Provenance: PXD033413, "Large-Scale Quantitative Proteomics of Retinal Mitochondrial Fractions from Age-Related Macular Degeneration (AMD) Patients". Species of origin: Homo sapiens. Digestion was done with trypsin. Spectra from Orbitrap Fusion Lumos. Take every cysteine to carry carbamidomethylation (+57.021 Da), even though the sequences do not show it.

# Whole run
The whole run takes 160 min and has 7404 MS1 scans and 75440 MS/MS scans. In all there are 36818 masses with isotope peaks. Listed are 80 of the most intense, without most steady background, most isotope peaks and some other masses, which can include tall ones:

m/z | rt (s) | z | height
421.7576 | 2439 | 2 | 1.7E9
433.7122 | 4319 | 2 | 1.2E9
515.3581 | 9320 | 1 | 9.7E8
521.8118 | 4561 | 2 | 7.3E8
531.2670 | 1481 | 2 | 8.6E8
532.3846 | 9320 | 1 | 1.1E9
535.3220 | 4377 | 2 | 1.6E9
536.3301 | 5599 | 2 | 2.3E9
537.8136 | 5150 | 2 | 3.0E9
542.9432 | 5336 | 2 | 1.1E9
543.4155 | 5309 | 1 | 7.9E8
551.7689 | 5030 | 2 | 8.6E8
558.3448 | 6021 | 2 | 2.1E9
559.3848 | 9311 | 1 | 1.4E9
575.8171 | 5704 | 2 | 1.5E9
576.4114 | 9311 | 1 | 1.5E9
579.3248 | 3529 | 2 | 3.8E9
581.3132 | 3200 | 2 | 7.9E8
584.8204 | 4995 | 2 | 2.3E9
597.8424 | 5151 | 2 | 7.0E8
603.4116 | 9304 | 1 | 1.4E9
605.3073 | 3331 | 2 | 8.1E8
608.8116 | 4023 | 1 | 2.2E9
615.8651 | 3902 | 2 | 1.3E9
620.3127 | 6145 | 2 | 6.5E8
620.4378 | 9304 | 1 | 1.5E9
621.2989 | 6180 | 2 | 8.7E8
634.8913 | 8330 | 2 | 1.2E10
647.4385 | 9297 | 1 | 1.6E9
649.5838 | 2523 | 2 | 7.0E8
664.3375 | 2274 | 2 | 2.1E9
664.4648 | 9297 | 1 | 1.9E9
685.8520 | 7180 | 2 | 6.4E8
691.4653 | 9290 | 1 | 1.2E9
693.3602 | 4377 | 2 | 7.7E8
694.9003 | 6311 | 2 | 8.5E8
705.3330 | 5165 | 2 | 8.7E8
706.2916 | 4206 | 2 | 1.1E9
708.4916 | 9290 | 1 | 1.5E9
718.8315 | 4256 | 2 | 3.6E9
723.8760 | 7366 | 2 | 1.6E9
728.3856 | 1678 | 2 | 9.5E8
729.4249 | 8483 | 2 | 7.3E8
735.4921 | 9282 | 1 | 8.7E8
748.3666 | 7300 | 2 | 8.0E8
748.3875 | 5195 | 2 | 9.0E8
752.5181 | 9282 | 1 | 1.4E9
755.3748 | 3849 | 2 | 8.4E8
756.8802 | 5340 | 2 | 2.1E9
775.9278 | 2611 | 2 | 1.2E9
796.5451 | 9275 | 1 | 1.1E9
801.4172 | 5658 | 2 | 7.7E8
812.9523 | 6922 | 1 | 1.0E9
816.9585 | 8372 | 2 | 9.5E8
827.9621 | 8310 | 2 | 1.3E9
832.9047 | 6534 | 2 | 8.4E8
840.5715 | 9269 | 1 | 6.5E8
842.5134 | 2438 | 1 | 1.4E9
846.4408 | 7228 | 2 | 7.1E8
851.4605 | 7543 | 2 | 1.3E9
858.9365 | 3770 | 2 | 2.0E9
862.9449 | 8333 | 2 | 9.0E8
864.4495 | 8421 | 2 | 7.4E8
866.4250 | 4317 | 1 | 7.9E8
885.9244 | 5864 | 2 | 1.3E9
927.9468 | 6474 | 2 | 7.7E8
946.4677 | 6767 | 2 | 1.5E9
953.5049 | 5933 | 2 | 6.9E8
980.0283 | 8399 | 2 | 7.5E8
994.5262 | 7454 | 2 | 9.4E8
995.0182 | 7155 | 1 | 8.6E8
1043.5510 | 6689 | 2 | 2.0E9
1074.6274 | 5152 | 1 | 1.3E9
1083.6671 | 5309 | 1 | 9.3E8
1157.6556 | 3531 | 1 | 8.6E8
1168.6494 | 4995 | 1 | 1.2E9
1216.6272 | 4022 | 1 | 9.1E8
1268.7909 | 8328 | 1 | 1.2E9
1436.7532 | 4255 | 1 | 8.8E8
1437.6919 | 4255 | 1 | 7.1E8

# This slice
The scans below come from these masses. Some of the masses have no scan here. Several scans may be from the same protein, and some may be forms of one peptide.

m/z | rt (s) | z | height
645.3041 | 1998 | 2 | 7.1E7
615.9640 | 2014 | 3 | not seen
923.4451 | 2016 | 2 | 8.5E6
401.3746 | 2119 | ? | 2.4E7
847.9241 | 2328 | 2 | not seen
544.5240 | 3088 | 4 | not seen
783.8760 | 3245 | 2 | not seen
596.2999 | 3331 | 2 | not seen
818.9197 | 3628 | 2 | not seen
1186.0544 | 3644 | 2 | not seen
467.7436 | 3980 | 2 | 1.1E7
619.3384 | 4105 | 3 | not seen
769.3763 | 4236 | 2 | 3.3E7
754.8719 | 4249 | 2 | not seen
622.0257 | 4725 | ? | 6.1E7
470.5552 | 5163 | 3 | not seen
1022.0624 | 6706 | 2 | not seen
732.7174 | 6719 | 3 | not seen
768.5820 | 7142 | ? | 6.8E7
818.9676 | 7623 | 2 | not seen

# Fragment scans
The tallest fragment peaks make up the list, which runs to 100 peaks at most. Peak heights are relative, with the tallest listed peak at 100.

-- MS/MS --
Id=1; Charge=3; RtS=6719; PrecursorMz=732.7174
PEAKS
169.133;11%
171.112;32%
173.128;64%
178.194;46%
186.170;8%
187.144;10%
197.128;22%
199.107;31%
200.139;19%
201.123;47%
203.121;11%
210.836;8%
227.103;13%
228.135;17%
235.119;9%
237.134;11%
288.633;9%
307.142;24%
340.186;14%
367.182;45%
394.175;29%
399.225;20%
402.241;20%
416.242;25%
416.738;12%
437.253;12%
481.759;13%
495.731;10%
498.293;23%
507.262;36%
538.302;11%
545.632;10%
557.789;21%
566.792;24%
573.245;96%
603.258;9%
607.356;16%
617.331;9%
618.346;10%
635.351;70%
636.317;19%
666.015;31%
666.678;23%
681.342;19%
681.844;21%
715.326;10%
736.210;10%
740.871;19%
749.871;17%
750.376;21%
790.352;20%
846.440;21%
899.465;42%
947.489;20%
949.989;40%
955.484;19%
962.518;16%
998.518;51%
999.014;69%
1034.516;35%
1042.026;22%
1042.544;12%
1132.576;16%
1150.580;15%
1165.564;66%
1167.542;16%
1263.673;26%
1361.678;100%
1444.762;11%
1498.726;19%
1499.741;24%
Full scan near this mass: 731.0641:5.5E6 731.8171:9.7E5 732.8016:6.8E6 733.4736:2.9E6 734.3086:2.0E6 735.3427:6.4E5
Candidate peptides:
- LSPTSLVHPVMSTLPELSCK (confidence 0.99)
Ions assigned: 169.13: PV-CO internal | 171.11: PT-CO internal | 173.13: a2 | 197.13: PV internal | 199.11: PT internal | 201.12: b2 | 227.10: PE internal | 235.12: HP internal | 237.13: VH internal | 307.14: y2 | 340.19: LPE internal | 367.18: y6++ | 394.18: y3 | 399.23: b4 | 437.25: SLVH internal | 498.29: PTSLV internal | 507.26: y4 | 635.35: PTSLVH internal | 666.02: y18+++ | 681.34: y12++ | 681.84: y12++ isotope | 740.87: y13-H2O++ | 749.87: y13++ | 750.38: y13++ isotope | 846.44: y7 | 899.47: y16++ | 947.49: y8 | 949.99: y17++ | 998.52: y18++ | 999.01: y18++ isotope | 1034.52: y9 | 1042.03: y19++ | 1165.56: y10 | 1361.68: y12 | 1498.73: y13 | 1499.74: y13 isotope

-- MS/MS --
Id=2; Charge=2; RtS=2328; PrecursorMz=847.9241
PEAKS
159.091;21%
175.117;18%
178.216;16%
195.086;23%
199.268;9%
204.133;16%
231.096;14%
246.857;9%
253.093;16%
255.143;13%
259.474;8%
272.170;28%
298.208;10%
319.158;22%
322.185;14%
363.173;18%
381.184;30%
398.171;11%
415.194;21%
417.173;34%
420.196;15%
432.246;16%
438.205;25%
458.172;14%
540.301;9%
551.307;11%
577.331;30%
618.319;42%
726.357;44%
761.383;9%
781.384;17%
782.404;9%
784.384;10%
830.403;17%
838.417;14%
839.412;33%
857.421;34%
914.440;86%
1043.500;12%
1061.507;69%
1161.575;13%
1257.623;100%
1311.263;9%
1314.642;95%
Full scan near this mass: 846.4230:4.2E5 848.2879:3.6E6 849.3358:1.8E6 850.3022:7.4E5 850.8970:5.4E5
Candidate peptides:
- KDHGPVFGPCSQLPR (confidence 0.98)
Ions assigned: 175.12: y1 | 195.09: HG internal | 255.14: y2-NH3 | 272.17: y2 | 363.17: b3-H2O | 381.18: b3 | 420.20: b4-H2O | 438.21: b4 | 726.36: y13++ | 781.38: b7 | 838.42: b8 | 839.41: prec-NH3++ | 857.42: y7 | 914.44: y8 | 1043.50: y9-H2O | 1061.51: y9 | 1257.62: y11 | 1314.64: y12

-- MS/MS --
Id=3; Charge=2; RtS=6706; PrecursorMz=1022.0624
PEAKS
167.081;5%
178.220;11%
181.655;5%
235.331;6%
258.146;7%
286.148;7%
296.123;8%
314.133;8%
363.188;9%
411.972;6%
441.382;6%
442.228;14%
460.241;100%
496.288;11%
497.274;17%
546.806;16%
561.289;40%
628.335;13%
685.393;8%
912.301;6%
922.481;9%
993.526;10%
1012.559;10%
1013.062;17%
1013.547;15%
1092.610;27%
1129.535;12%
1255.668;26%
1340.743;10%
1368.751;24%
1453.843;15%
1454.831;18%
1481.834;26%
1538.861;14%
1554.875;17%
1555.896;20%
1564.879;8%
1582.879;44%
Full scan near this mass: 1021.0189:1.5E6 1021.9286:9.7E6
Candidate peptides:
- REPLPSLEAVYLITPSEK with an M+1 precursor (confidence 0.90)
Ions assigned: 258.15: y2-H2O | 286.15: b2 | 296.12: PSE-H2O internal | 314.13: PSE internal | 363.19: y3 | 442.23: y4-H2O | 460.24: y4 | 496.29: b4 | 497.27: b9++ | 546.81: b10++ | 561.29: y5 | 628.34: b11++ | 993.53: b9 | 1012.56: prec-H2O++ | 1013.06: prec-H2O++ isotope | 1092.61: b10 | 1255.67: b11 | 1368.75: b12 | 1453.84: a13 | 1481.83: b13 | 1564.88: b14-H2O | 1582.88: b14

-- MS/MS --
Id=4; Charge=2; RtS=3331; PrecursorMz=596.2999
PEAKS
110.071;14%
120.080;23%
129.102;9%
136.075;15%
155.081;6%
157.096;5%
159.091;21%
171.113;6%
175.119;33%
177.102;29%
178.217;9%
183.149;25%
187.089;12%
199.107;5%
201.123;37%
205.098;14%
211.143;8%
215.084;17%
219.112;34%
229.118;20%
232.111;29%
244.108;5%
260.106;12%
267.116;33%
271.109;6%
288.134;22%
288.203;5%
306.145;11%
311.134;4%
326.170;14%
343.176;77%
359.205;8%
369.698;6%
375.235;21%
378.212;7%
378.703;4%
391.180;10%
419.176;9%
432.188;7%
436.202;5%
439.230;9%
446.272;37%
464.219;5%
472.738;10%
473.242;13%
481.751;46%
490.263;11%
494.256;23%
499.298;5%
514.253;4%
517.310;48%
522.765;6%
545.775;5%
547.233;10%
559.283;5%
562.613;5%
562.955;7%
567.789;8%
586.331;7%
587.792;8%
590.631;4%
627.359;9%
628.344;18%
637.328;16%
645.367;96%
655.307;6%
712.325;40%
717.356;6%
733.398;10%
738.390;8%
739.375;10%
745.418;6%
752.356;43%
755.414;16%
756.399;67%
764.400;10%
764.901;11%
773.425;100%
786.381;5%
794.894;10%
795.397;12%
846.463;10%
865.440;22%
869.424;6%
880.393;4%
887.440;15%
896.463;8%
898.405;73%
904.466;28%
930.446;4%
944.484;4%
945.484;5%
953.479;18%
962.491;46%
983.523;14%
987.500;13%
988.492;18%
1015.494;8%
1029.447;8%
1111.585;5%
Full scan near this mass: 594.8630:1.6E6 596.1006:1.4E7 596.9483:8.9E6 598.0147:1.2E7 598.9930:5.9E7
Candidate peptides:
- GFT(-h2o)MQQAASLR (confidence 0.90)
Ions assigned: 120.08: imm F | 175.12: y1 | 177.10: a2 | 187.09: b2-H2O | 205.10: b2 | 288.13: b3 | 288.20: y2 | 375.24: y3 | 378.21: y7-H2O++ | 378.70: y7-NH3++ | 391.18: a4 | 419.18: b4 | 446.27: y4 | 494.26: y9++ | 499.30: y5-H2O | 517.31: y5 | 547.23: b5 | 567.79: y10++ | 587.79: prec-NH3++ | 627.36: y6-H2O | 628.34: y6-NH3 | 645.37: y6 | 755.41: y7-H2O | 756.40: y7-NH3 | 773.43: y7 | 887.44: y8-NH3 | 904.47: y8 | 987.50: y9

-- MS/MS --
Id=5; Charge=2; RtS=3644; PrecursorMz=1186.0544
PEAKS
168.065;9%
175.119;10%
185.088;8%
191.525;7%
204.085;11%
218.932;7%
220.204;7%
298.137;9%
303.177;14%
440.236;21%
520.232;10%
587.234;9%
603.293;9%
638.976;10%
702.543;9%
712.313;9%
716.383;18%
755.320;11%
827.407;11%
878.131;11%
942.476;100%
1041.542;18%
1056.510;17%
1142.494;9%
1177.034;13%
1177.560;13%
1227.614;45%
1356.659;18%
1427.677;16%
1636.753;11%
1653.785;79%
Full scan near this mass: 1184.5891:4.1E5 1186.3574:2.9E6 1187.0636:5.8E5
Candidate peptides:
- ISATEDTPEAEGEVPELYHQR (confidence 0.99)
Ions assigned: 175.12: y1 | 298.14: PEA internal | 303.18: y2 | 440.24: y3 | 603.29: y4 | 716.38: y5 | 827.41: y14++ | 942.48: y7 | 1041.54: y8 | 1177.03: prec-H2O++ | 1177.56: prec-NH3++ | 1227.61: y10 | 1356.66: y11 | 1427.68: y12 | 1636.75: y14-NH3 | 1653.79: y14

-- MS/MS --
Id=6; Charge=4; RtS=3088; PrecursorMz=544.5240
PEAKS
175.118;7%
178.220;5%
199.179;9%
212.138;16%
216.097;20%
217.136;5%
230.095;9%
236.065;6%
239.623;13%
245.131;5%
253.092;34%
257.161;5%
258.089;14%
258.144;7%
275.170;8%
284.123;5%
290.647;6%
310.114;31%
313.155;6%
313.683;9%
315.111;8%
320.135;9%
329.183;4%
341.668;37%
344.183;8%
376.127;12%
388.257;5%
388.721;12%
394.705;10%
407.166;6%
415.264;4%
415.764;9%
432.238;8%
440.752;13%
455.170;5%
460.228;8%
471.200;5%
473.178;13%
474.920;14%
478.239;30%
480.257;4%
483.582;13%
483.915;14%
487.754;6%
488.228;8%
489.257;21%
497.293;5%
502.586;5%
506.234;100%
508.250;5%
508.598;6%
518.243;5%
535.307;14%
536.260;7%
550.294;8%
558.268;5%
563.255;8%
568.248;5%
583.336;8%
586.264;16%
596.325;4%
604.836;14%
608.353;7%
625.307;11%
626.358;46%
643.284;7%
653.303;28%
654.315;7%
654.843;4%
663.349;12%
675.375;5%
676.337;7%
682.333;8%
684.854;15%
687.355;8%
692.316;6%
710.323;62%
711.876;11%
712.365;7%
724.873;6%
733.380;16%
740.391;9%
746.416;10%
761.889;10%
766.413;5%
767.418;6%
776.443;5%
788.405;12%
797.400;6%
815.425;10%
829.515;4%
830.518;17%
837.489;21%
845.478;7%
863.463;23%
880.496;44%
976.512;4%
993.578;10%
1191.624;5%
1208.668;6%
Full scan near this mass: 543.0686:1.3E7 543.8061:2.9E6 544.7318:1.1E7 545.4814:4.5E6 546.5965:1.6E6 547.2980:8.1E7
Candidate peptides:
- DHGPVFGPCSQLPR(cit)HTLQK (confidence 0.90)
Ions assigned: 216.10: SQ internal | 230.10: PC-CO internal | 253.09: b2 | 257.16: y2-H2O | 258.09: PC internal | 258.14: y2-NH3 | 275.17: y2 | 310.11: b3 | 313.68: y5++ | 315.11: GPC internal | 329.18: SQL internal | 376.13: CSQ internal | 388.26: y3 | 407.17: b4 | 432.24: y7-NH3++ | 440.75: y7++ | 473.18: PCSQ internal | 478.24: a5 | 480.26: HTLQ internal | 488.23: b5-H2O | 489.26: y12+++ | 497.29: y8++ | 506.23: b5 | 586.26: PCSQL internal | 596.33: y10-NH3++ | 604.84: y10++ | 608.35: y5-H2O | 625.31: a6 | 626.36: y5 | 653.30: b6 | 676.34: y11-NH3++ | 682.33: a7 | 684.85: y11++ | 687.36: y18+++ | 692.32: b7-H2O | 710.32: b7 | 724.87: y12-NH3++ | 733.38: y12++ | 761.89: y13++ | 766.41: y6-NH3 | 863.46: y7-NH3 | 880.50: y7 | 993.58: y8 | 1208.67: y10

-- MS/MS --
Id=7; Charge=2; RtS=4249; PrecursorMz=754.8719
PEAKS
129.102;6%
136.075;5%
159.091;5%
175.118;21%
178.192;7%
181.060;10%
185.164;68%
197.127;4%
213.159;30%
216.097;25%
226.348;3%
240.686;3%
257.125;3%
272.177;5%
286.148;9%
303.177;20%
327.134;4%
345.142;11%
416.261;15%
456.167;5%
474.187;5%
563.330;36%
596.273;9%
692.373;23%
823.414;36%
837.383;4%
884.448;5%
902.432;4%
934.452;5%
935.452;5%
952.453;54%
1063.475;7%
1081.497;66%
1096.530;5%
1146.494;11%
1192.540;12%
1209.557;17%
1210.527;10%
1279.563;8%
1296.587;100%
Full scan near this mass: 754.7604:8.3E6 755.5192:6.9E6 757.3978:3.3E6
Candidate peptides:
- LVSQEEMEFIQR (confidence 0.99)
Ions assigned: 175.12: y1 | 185.16: a2 | 213.16: b2 | 216.10: SQ internal | 286.15: y2-NH3 | 303.18: y2 | 345.14: SQE internal | 416.26: y3 | 563.33: y4 | 596.27: y9-H2O++ | 692.37: y5 | 823.41: y6 | 934.45: y7-H2O | 935.45: y7-H2O isotope | 952.45: y7 | 1081.50: y8 | 1209.56: y9 | 1279.56: y10-NH3 | 1296.59: y10

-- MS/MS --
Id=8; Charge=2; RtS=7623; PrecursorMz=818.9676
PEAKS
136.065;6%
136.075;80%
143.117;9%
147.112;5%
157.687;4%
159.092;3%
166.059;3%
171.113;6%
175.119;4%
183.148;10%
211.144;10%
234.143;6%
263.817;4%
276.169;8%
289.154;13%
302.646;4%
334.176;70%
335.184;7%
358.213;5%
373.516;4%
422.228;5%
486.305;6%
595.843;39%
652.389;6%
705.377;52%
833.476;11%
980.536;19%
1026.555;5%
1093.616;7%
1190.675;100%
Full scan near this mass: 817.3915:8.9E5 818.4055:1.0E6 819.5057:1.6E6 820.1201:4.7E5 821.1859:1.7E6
Candidate peptides:
- GLYLPLFKPSVSTSK (confidence 0.99)
Ions assigned: 136.08: imm Y | 143.12: a2 | 147.11: y1 | 171.11: b2 | 183.15: LP-CO internal | 211.14: LP internal | 234.14: y2 | 276.17: FK internal | 334.18: b3 | 358.21: PLF internal | 422.23: y4 | 486.31: PLFK internal | 595.84: y11++ | 652.39: y12++ | 705.38: y7 | 833.48: y8 | 980.54: y9 | 1093.62: y10 | 1190.68: y11

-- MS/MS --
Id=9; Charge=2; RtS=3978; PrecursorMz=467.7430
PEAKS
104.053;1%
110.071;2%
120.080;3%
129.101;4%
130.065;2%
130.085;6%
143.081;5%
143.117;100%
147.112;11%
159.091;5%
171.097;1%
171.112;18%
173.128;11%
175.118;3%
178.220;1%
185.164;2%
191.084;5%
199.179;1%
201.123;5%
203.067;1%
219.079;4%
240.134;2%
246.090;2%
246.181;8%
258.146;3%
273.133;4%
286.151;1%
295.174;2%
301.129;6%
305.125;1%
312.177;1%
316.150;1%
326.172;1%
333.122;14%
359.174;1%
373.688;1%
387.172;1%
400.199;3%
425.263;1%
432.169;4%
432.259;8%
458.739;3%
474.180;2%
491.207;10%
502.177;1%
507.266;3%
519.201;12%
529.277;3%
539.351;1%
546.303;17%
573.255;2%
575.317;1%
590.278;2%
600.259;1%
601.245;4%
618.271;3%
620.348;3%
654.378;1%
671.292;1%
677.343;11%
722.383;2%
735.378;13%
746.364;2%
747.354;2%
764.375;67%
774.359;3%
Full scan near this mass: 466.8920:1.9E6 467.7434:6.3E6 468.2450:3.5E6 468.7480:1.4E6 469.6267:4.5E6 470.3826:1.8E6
Candidate peptides:
- GLSMNWVK (confidence 0.99)
Ions assigned: 104.05: imm M | 129.10: y1-H2O | 130.09: y1-NH3 | 143.12: a2 | 147.11: y1 | 159.09: imm W | 171.11: b2 | 173.13: LS-CO internal | 191.08: SM-CO internal | 201.12: LS internal | 219.08: SM internal | 240.13: b3-H2O | 246.09: MN internal | 246.18: y2 | 258.15: b3 | 273.13: NW-CO internal | 301.13: NW internal | 333.12: SMN internal | 373.69: y6-H2O++ | 400.20: NWV internal | 432.17: MNW internal | 432.26: y3 | 458.74: prec-H2O++ | 519.20: SMNW internal | 529.28: y4-NH3 | 546.30: y4 | 671.29: b6-H2O | 677.34: y5 | 746.36: y6-H2O | 747.35: y6-NH3 | 764.38: y6

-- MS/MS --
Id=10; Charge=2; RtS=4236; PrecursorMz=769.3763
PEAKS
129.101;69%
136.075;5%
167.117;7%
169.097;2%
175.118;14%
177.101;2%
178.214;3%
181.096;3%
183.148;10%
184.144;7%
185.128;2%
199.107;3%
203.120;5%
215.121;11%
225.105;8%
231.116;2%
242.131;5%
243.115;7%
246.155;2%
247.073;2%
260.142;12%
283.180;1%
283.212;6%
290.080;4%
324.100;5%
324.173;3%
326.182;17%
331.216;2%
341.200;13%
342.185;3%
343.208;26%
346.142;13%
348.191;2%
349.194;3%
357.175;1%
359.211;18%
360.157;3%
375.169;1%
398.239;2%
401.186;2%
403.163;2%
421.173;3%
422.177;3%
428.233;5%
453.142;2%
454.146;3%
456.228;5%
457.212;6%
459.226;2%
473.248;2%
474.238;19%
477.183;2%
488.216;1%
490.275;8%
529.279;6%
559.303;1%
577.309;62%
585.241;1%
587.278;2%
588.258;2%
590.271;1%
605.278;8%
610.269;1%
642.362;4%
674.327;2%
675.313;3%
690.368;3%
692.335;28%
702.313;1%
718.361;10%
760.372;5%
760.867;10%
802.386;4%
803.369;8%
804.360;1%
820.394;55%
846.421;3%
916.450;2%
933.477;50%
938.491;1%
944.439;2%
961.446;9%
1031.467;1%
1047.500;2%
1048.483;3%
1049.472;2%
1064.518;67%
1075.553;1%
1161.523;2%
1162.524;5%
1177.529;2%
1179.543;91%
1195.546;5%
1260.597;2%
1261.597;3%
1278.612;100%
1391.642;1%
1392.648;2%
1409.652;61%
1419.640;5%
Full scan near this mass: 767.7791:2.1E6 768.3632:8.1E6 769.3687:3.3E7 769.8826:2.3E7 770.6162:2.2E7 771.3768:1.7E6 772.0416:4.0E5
Candidate peptides:
- KMVDMLQDSFPAR (confidence 0.99)
Ions assigned: 169.10: PA internal | 175.12: y1 | 203.12: MV-CO internal | 231.12: MV internal | 242.13: b2-H2O | 243.12: b2-NH3 | 246.16: y2 | 247.07: DM internal | 260.14: b2 | 326.18: y3-NH3 | 331.22: a3 | 341.20: b3-H2O | 342.19: b3-NH3 | 343.21: y3 | 346.14: MVD internal | 357.18: LQD internal | 359.21: b3 | 360.16: DML internal | 456.23: b4-H2O | 457.21: b4-NH3 | 459.23: VDML internal | 473.25: y4-NH3 | 474.24: b4 | 477.18: MVDM internal | 488.22: DMLQ internal | 490.28: y4 | 559.30: y5-H2O | 577.31: y5 | 590.27: y10++ | 605.28: b5 | 674.33: y6-H2O | 675.31: y6-NH3 | 690.37: a6 | 692.34: y6 | 718.36: b6 | 760.37: prec-H2O++ | 760.87: prec-NH3++ | 802.39: y7-H2O | 803.37: y7-NH3 | 820.39: y7 | 846.42: b7 | 916.45: y8-NH3 | 933.48: y8 | 961.45: b8 | 1047.50: y9-NH3 | 1048.48: b9 | 1064.52: y9 | 1161.52: y10-H2O | 1162.52: y10-NH3 | 1177.53: b10-H2O | 1179.54: y10 | 1195.55: b10 | 1260.60: y11-H2O | 1261.60: y11-NH3 | 1278.61: y11 | 1391.64: y12-H2O | 1392.65: y12-H2O isotope | 1409.65: y12

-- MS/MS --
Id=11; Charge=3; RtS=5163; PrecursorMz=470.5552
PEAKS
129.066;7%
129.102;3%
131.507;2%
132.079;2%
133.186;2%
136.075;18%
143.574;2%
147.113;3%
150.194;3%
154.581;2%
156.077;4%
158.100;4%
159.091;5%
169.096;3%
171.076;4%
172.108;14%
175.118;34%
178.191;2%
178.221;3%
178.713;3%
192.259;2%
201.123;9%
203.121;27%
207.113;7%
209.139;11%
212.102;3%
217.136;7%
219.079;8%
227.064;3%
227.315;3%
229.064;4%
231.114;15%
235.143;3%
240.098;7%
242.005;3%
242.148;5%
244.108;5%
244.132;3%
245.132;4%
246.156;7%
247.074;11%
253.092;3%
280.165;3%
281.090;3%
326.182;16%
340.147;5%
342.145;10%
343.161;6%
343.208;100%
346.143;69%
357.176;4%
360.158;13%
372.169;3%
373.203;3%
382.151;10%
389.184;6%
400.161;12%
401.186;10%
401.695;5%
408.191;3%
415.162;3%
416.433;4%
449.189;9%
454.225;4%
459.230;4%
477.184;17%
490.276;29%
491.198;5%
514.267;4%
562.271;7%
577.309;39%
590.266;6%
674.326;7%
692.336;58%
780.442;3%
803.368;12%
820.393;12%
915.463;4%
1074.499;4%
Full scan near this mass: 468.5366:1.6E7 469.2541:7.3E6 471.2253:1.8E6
Compared with scan 10, the neutral mass is about 128.09 Da lighter. Recurring here: that scan's y1, y2, y3, y4, y5, y6 and y7. Moved by the same mass: scan 10's b3 to 231.11 (b2 here), b4 to 346.14 (b3 here), b5 to 477.18 (b4 here), b6 to 590.27 (b5 here).
Candidate peptides:
- MVDMLQDSFPAR (confidence 0.99)
Ions assigned: 169.10: PA internal | 172.11: y3++ | 175.12: y1 | 203.12: a2 | 217.14: ML-CO internal | 219.08: DM-CO internal | 231.11: b2 | 242.15: LQ internal | 245.13: ML internal | 246.16: y2 | 247.07: DM internal | 326.18: y3-NH3 | 343.21: y3 | 346.14: b3 | 357.18: LQD internal | 360.16: DML internal | 401.70: y7-H2O++ | 449.19: a4 | 459.23: VDML internal | 477.18: b4 | 490.28: y4 | 562.27: a5 | 577.31: y5 | 590.27: b5 | 674.33: y6-H2O | 692.34: y6 | 803.37: y7-NH3 | 820.39: y7 | 915.46: y8-H2O

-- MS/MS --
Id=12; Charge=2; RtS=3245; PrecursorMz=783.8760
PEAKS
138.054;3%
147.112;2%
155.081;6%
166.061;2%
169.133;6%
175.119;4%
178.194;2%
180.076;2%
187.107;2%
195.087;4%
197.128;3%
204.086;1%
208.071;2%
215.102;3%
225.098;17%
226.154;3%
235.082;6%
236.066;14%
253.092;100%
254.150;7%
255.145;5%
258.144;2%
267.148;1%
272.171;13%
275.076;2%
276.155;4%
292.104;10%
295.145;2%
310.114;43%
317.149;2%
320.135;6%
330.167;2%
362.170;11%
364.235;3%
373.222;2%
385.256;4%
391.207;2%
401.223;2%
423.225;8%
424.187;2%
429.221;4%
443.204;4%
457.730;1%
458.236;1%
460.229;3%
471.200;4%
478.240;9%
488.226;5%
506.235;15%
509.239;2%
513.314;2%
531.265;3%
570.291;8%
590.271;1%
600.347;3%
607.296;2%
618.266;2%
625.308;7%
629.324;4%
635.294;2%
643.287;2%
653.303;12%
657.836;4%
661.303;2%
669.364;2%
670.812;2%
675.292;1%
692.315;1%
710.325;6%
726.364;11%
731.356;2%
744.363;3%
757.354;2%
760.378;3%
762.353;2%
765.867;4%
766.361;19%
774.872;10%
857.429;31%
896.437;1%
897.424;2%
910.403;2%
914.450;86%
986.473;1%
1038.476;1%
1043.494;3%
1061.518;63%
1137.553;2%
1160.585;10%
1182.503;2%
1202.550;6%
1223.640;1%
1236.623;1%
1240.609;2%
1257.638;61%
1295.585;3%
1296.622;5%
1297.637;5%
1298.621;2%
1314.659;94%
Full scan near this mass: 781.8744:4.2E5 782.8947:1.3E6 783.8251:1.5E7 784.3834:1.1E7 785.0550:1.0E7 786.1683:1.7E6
Relative to scan 2, the neutral mass is about 128.10 Da lighter. Shared peaks include scan 2's y1, y2, y7, y8, y9, y11, y12 and y13++. Moved by the same mass: scan 2's b3 to 253.09 (b2 here), b4 to 310.11 (b3 here), b7 to 653.30 (b6 here), b8 to 710.33 (b7 here).
Candidate peptides:
- DHGPVFGPCSQLPR (confidence 0.99)
Ions assigned: 155.08: GP internal | 169.13: PV-CO internal | 175.12: y1 | 195.09: HG internal | 197.13: PV internal | 225.10: a2 | 235.08: b2-H2O | 253.09: b2 | 254.15: GPV internal | 255.15: y2-NH3 | 272.17: y2 | 292.10: b3-H2O | 310.11: b3 | 385.26: y3 | 391.21: HGPV internal | 429.22: y7++ | 457.73: y8++ | 458.24: y8++ isotope | 478.24: a5 | 488.23: b5-H2O | 506.24: b5 | 513.31: y4 | 531.27: y9++ | 600.35: y5 | 625.31: a6 | 629.32: y11++ | 635.29: b6-H2O | 653.30: b6 | 657.84: y12++ | 692.32: b7-H2O | 710.33: b7 | 726.36: y13++ | 760.38: y6 | 774.87: prec-H2O++ | 857.43: y7 | 896.44: y8-H2O | 897.42: y8-NH3 | 914.45: y8 | 1061.52: y9 | 1160.59: y10 | 1182.50: b11 | 1240.61: y11-NH3 | 1257.64: y11 | 1295.59: b12 | 1297.64: y12-NH3 | 1314.66: y12

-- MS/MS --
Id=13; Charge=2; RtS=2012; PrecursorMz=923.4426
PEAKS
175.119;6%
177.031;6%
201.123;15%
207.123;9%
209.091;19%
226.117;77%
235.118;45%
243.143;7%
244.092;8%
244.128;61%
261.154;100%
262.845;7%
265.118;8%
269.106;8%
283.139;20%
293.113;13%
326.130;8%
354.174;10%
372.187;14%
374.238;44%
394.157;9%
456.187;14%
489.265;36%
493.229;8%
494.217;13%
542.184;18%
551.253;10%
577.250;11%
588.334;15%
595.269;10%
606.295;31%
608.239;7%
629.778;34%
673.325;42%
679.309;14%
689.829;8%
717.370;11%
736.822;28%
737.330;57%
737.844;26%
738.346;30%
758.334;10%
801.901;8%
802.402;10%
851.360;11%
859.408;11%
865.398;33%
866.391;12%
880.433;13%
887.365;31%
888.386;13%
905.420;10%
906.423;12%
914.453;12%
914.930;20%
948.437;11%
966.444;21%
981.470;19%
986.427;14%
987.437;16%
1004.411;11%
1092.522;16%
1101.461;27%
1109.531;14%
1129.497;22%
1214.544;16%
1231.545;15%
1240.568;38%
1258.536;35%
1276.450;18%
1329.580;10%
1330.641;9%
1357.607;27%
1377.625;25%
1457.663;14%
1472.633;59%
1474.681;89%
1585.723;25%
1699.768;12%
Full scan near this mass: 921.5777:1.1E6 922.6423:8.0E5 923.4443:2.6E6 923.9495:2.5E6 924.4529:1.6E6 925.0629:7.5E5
Candidate peptides:
- AGDKPHMQTYEVDLNK (confidence 0.99)
Ions assigned: 207.12: PH-CO internal | 235.12: PH internal | 243.14: y2-H2O | 244.09: b3 | 244.13: y2-NH3 | 261.15: y2 | 265.12: TY internal | 269.11: HM internal | 293.11: YE internal | 354.17: b4-H2O | 372.19: b4 | 374.24: y3 | 394.16: TYE internal | 489.27: y4 | 493.23: TYEV internal | 494.22: PHMQ internal | 588.33: y5 | 606.30: b6 | 629.78: b11++ | 679.31: b12++ | 717.37: y6 | 736.82: b13++ | 737.33: b7 | 737.84: y12++ | 738.35: y12++ isotope | 801.90: y13++ | 802.40: y13++ isotope | 859.41: y14++ | 865.40: b8 | 880.43: y7 | 914.45: prec-H2O++ | 914.93: prec-NH3++ | 948.44: b9-H2O | 966.44: b9 | 981.47: y8 | 1092.52: y9-NH3 | 1109.53: y9 | 1129.50: b10 | 1240.57: y10 | 1258.54: b11 | 1357.61: b12 | 1377.63: y11 | 1457.66: y12-NH3 | 1472.63: b13 | 1474.68: y12 | 1585.72: b14 | 1699.77: b15

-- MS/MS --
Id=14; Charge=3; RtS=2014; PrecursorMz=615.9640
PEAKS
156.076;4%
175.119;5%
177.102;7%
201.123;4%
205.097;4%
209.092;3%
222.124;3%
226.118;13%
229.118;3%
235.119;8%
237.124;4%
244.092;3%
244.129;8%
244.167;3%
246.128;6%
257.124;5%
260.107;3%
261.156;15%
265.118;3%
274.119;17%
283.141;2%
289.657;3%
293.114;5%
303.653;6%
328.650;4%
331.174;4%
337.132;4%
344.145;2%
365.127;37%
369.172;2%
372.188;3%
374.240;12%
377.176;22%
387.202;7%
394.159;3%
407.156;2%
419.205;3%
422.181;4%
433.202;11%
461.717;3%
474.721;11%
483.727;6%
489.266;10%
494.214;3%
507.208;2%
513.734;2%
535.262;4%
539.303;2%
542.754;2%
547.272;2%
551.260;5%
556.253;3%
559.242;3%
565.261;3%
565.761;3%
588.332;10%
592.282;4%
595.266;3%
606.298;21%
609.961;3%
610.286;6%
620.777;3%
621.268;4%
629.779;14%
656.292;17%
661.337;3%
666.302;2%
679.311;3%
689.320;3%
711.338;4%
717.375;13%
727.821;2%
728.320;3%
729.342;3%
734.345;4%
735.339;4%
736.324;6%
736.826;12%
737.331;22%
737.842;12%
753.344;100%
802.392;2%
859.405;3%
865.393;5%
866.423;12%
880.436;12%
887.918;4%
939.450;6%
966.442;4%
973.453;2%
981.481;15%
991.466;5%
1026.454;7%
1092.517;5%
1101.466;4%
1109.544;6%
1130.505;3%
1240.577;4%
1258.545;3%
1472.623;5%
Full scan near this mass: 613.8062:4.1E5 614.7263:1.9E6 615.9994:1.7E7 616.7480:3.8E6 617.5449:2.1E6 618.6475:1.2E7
Same neutral mass as scan 13, in a different charge state and at about the same time. Shared peaks include that scan's y5, y6, y7, y8, y9, y10, y12++ and y14++.
Candidate peptides:
- AGDKPHMQTYEVDLNK (confidence 0.99)
Ions assigned: 201.12: EV-CO internal | 226.12: b5-H2O++ | 229.12: EV internal | 235.12: PH internal | 237.12: TY-CO internal | 244.09: b3 | 244.13: y2-NH3 | 260.11: MQ internal | 261.16: y2 | 265.12: TY internal | 293.11: YE internal | 303.65: b6++ | 344.15: EVD internal | 369.17: b7++ | 372.19: b4 | 374.24: y3 | 394.16: TYE internal | 433.20: b8++ | 474.72: b9-H2O++ | 483.73: b9++ | 489.27: y4 | 494.21: PHMQ internal | 507.21: YEVD internal | 556.25: b10-H2O++ | 565.26: b10++ | 565.76: b10++ isotope | 588.33: y5 | 592.28: y15+++ | 595.27: PHMQT internal | 606.30: b6 | 609.96: prec-H2O+++ | 610.29: prec-NH3+++ | 620.78: b11-H2O++ | 621.27: b11-NH3++ | 629.78: b11++ | 679.31: b12++ | 689.32: y11++ | 717.38: y6 | 727.82: b13-H2O++ | 728.32: b13-NH3++ | 729.34: y12-NH3++ | 736.83: b13++ | 737.33: b7 | 737.84: y12++ | 859.41: y14++ | 865.39: b8 | 880.44: y7 | 887.92: y15++ | 966.44: b9 | 981.48: y8 | 1092.52: y9-NH3 | 1109.54: y9 | 1240.58: y10 | 1258.55: b11 | 1472.62: b13
Looks chimeric with: GFCLPPHCSR/2 at m/z 615.78, with 175.12: y1 | 205.10: b2 | 365.13: b3 | 422.18: y3 | 559.24: y4 | 656.29: y5 | 753.34: y6 | 866.42: y7 | 1026.45: y8

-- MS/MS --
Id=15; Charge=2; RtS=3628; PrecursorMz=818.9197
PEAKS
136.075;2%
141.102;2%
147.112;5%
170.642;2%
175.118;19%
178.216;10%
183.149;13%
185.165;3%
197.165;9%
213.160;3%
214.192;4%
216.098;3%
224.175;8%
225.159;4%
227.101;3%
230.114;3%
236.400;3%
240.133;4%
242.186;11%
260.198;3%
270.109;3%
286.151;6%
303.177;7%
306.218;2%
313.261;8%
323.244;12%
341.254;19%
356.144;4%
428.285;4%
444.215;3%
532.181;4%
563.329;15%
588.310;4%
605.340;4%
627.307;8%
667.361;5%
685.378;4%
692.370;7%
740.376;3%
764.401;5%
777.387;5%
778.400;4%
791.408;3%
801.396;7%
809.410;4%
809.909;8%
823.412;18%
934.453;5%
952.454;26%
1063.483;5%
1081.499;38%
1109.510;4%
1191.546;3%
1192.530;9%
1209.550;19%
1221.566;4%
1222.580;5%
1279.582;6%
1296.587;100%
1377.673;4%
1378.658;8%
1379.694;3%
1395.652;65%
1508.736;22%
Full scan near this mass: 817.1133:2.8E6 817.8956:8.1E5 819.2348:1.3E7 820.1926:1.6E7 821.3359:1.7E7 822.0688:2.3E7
Against scan 7, this peptide measures about 128.10 Da heavier. Shared peaks include that scan's y2, y4, y5, y6, y7, y8, y9 and y10. Shifted by that mass: that scan's b2 to 341.25 (b3 here).
Candidate peptides:
- KLVSQEEMEFIQR (confidence 0.99)
Ions assigned: 175.12: y1 | 185.17: LV-CO internal | 213.16: LV internal | 214.19: a2 | 216.10: SQ internal | 224.18: b2-H2O | 225.16: b2-NH3 | 242.19: b2 | 286.15: y2-NH3 | 303.18: y2 | 313.26: a3 | 323.24: b3-H2O | 341.25: b3 | 428.29: b4 | 563.33: y4 | 692.37: y5 | 809.91: prec-H2O++ | 823.41: y6 | 952.45: y7 | 1063.48: y8-H2O | 1081.50: y8 | 1191.55: y9-H2O | 1192.53: y9-NH3 | 1209.55: y9 | 1296.59: y10 | 1395.65: y11 | 1508.74: y12

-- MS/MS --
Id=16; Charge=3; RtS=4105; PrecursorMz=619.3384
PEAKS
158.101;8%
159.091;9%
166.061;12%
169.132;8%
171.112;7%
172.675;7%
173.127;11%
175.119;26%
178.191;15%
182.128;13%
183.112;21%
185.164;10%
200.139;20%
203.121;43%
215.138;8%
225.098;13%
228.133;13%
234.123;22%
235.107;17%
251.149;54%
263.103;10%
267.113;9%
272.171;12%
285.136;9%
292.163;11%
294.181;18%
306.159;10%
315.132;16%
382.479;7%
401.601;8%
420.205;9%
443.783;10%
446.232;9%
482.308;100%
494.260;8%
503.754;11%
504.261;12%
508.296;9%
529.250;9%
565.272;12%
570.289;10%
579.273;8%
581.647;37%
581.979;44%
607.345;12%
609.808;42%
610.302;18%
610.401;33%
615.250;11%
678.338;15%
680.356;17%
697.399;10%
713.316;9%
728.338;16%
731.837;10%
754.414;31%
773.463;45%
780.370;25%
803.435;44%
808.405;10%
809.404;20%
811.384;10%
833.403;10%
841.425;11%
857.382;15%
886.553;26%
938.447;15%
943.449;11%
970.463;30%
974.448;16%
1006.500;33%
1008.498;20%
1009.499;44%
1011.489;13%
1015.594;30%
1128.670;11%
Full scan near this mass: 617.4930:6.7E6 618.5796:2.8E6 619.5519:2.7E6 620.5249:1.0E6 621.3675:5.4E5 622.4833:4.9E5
Candidate peptides:
- LHGEQYLELYKPLPR (confidence 0.99)
Ions assigned: 175.12: y1 | 251.15: b2 | 272.17: y2 | 315.13: GEQ internal | 443.78: y7++ | 482.31: y4 | 508.30: y8++ | 565.27: b5 | 581.65: y14+++ | 581.98: y14+++ isotope | 610.40: y5 | 728.34: b6 | 773.46: y6 | 803.44: y13++ | 841.43: b7 | 886.55: y7 | 970.46: b8 | 1015.59: y8 | 1128.67: y9

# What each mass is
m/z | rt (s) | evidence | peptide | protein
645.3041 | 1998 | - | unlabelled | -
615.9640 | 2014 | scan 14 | AGDKPHMQTYEVDLNK | SDHB
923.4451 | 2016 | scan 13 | AGDKPHMQTYEVDLNK | SDHB
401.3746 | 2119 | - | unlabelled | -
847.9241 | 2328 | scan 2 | KDHGPVFGPCSQLPR | RLBP1
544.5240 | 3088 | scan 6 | DHGPVFGPCSQLPR(cit)HTLQK | RLBP1
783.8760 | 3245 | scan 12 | DHGPVFGPCSQLPR | RLBP1
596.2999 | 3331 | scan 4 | GFT(-h2o)MQQAASLR | RLBP1
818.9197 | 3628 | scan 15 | KLVSQEEMEFIQR | KGD4
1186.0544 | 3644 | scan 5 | ISATEDTPEAEGEVPELYHQR | KIFBP
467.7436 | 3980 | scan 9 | GLSMNWVK | SLC25A42
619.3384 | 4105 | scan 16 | LHGEQYLELYKPLPR | HSD17B4
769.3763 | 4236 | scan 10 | KMVDMLQDSFPAR | RLBP1
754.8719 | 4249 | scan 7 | LVSQEEMEFIQR | KGD4
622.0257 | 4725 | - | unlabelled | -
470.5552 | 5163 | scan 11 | MVDMLQDSFPAR | RLBP1
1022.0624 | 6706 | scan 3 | REPLPSLEAVYLITPSEK with an M+1 precursor | STXBP1
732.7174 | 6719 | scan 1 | LSPTSLVHPVMSTLPELSCK | LIMD1
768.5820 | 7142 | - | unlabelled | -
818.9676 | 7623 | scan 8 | GLYLPLFKPSVSTSK | SLC25A13

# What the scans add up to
- Scans 2, 4, 6, 10, 11 and 12: 6 peptides of Retinaldehyde-binding protein 1 (RLBP1, P12271). These scans cover residues 28-47, 206-216 and 222-234 of its 317 residues.
- Scans 7 and 15: 2 peptides of Alpha-ketoglutarate dehydrogenase component 4 (KGD4, P82909). These scans cover residues 87-99 of its 103 residues.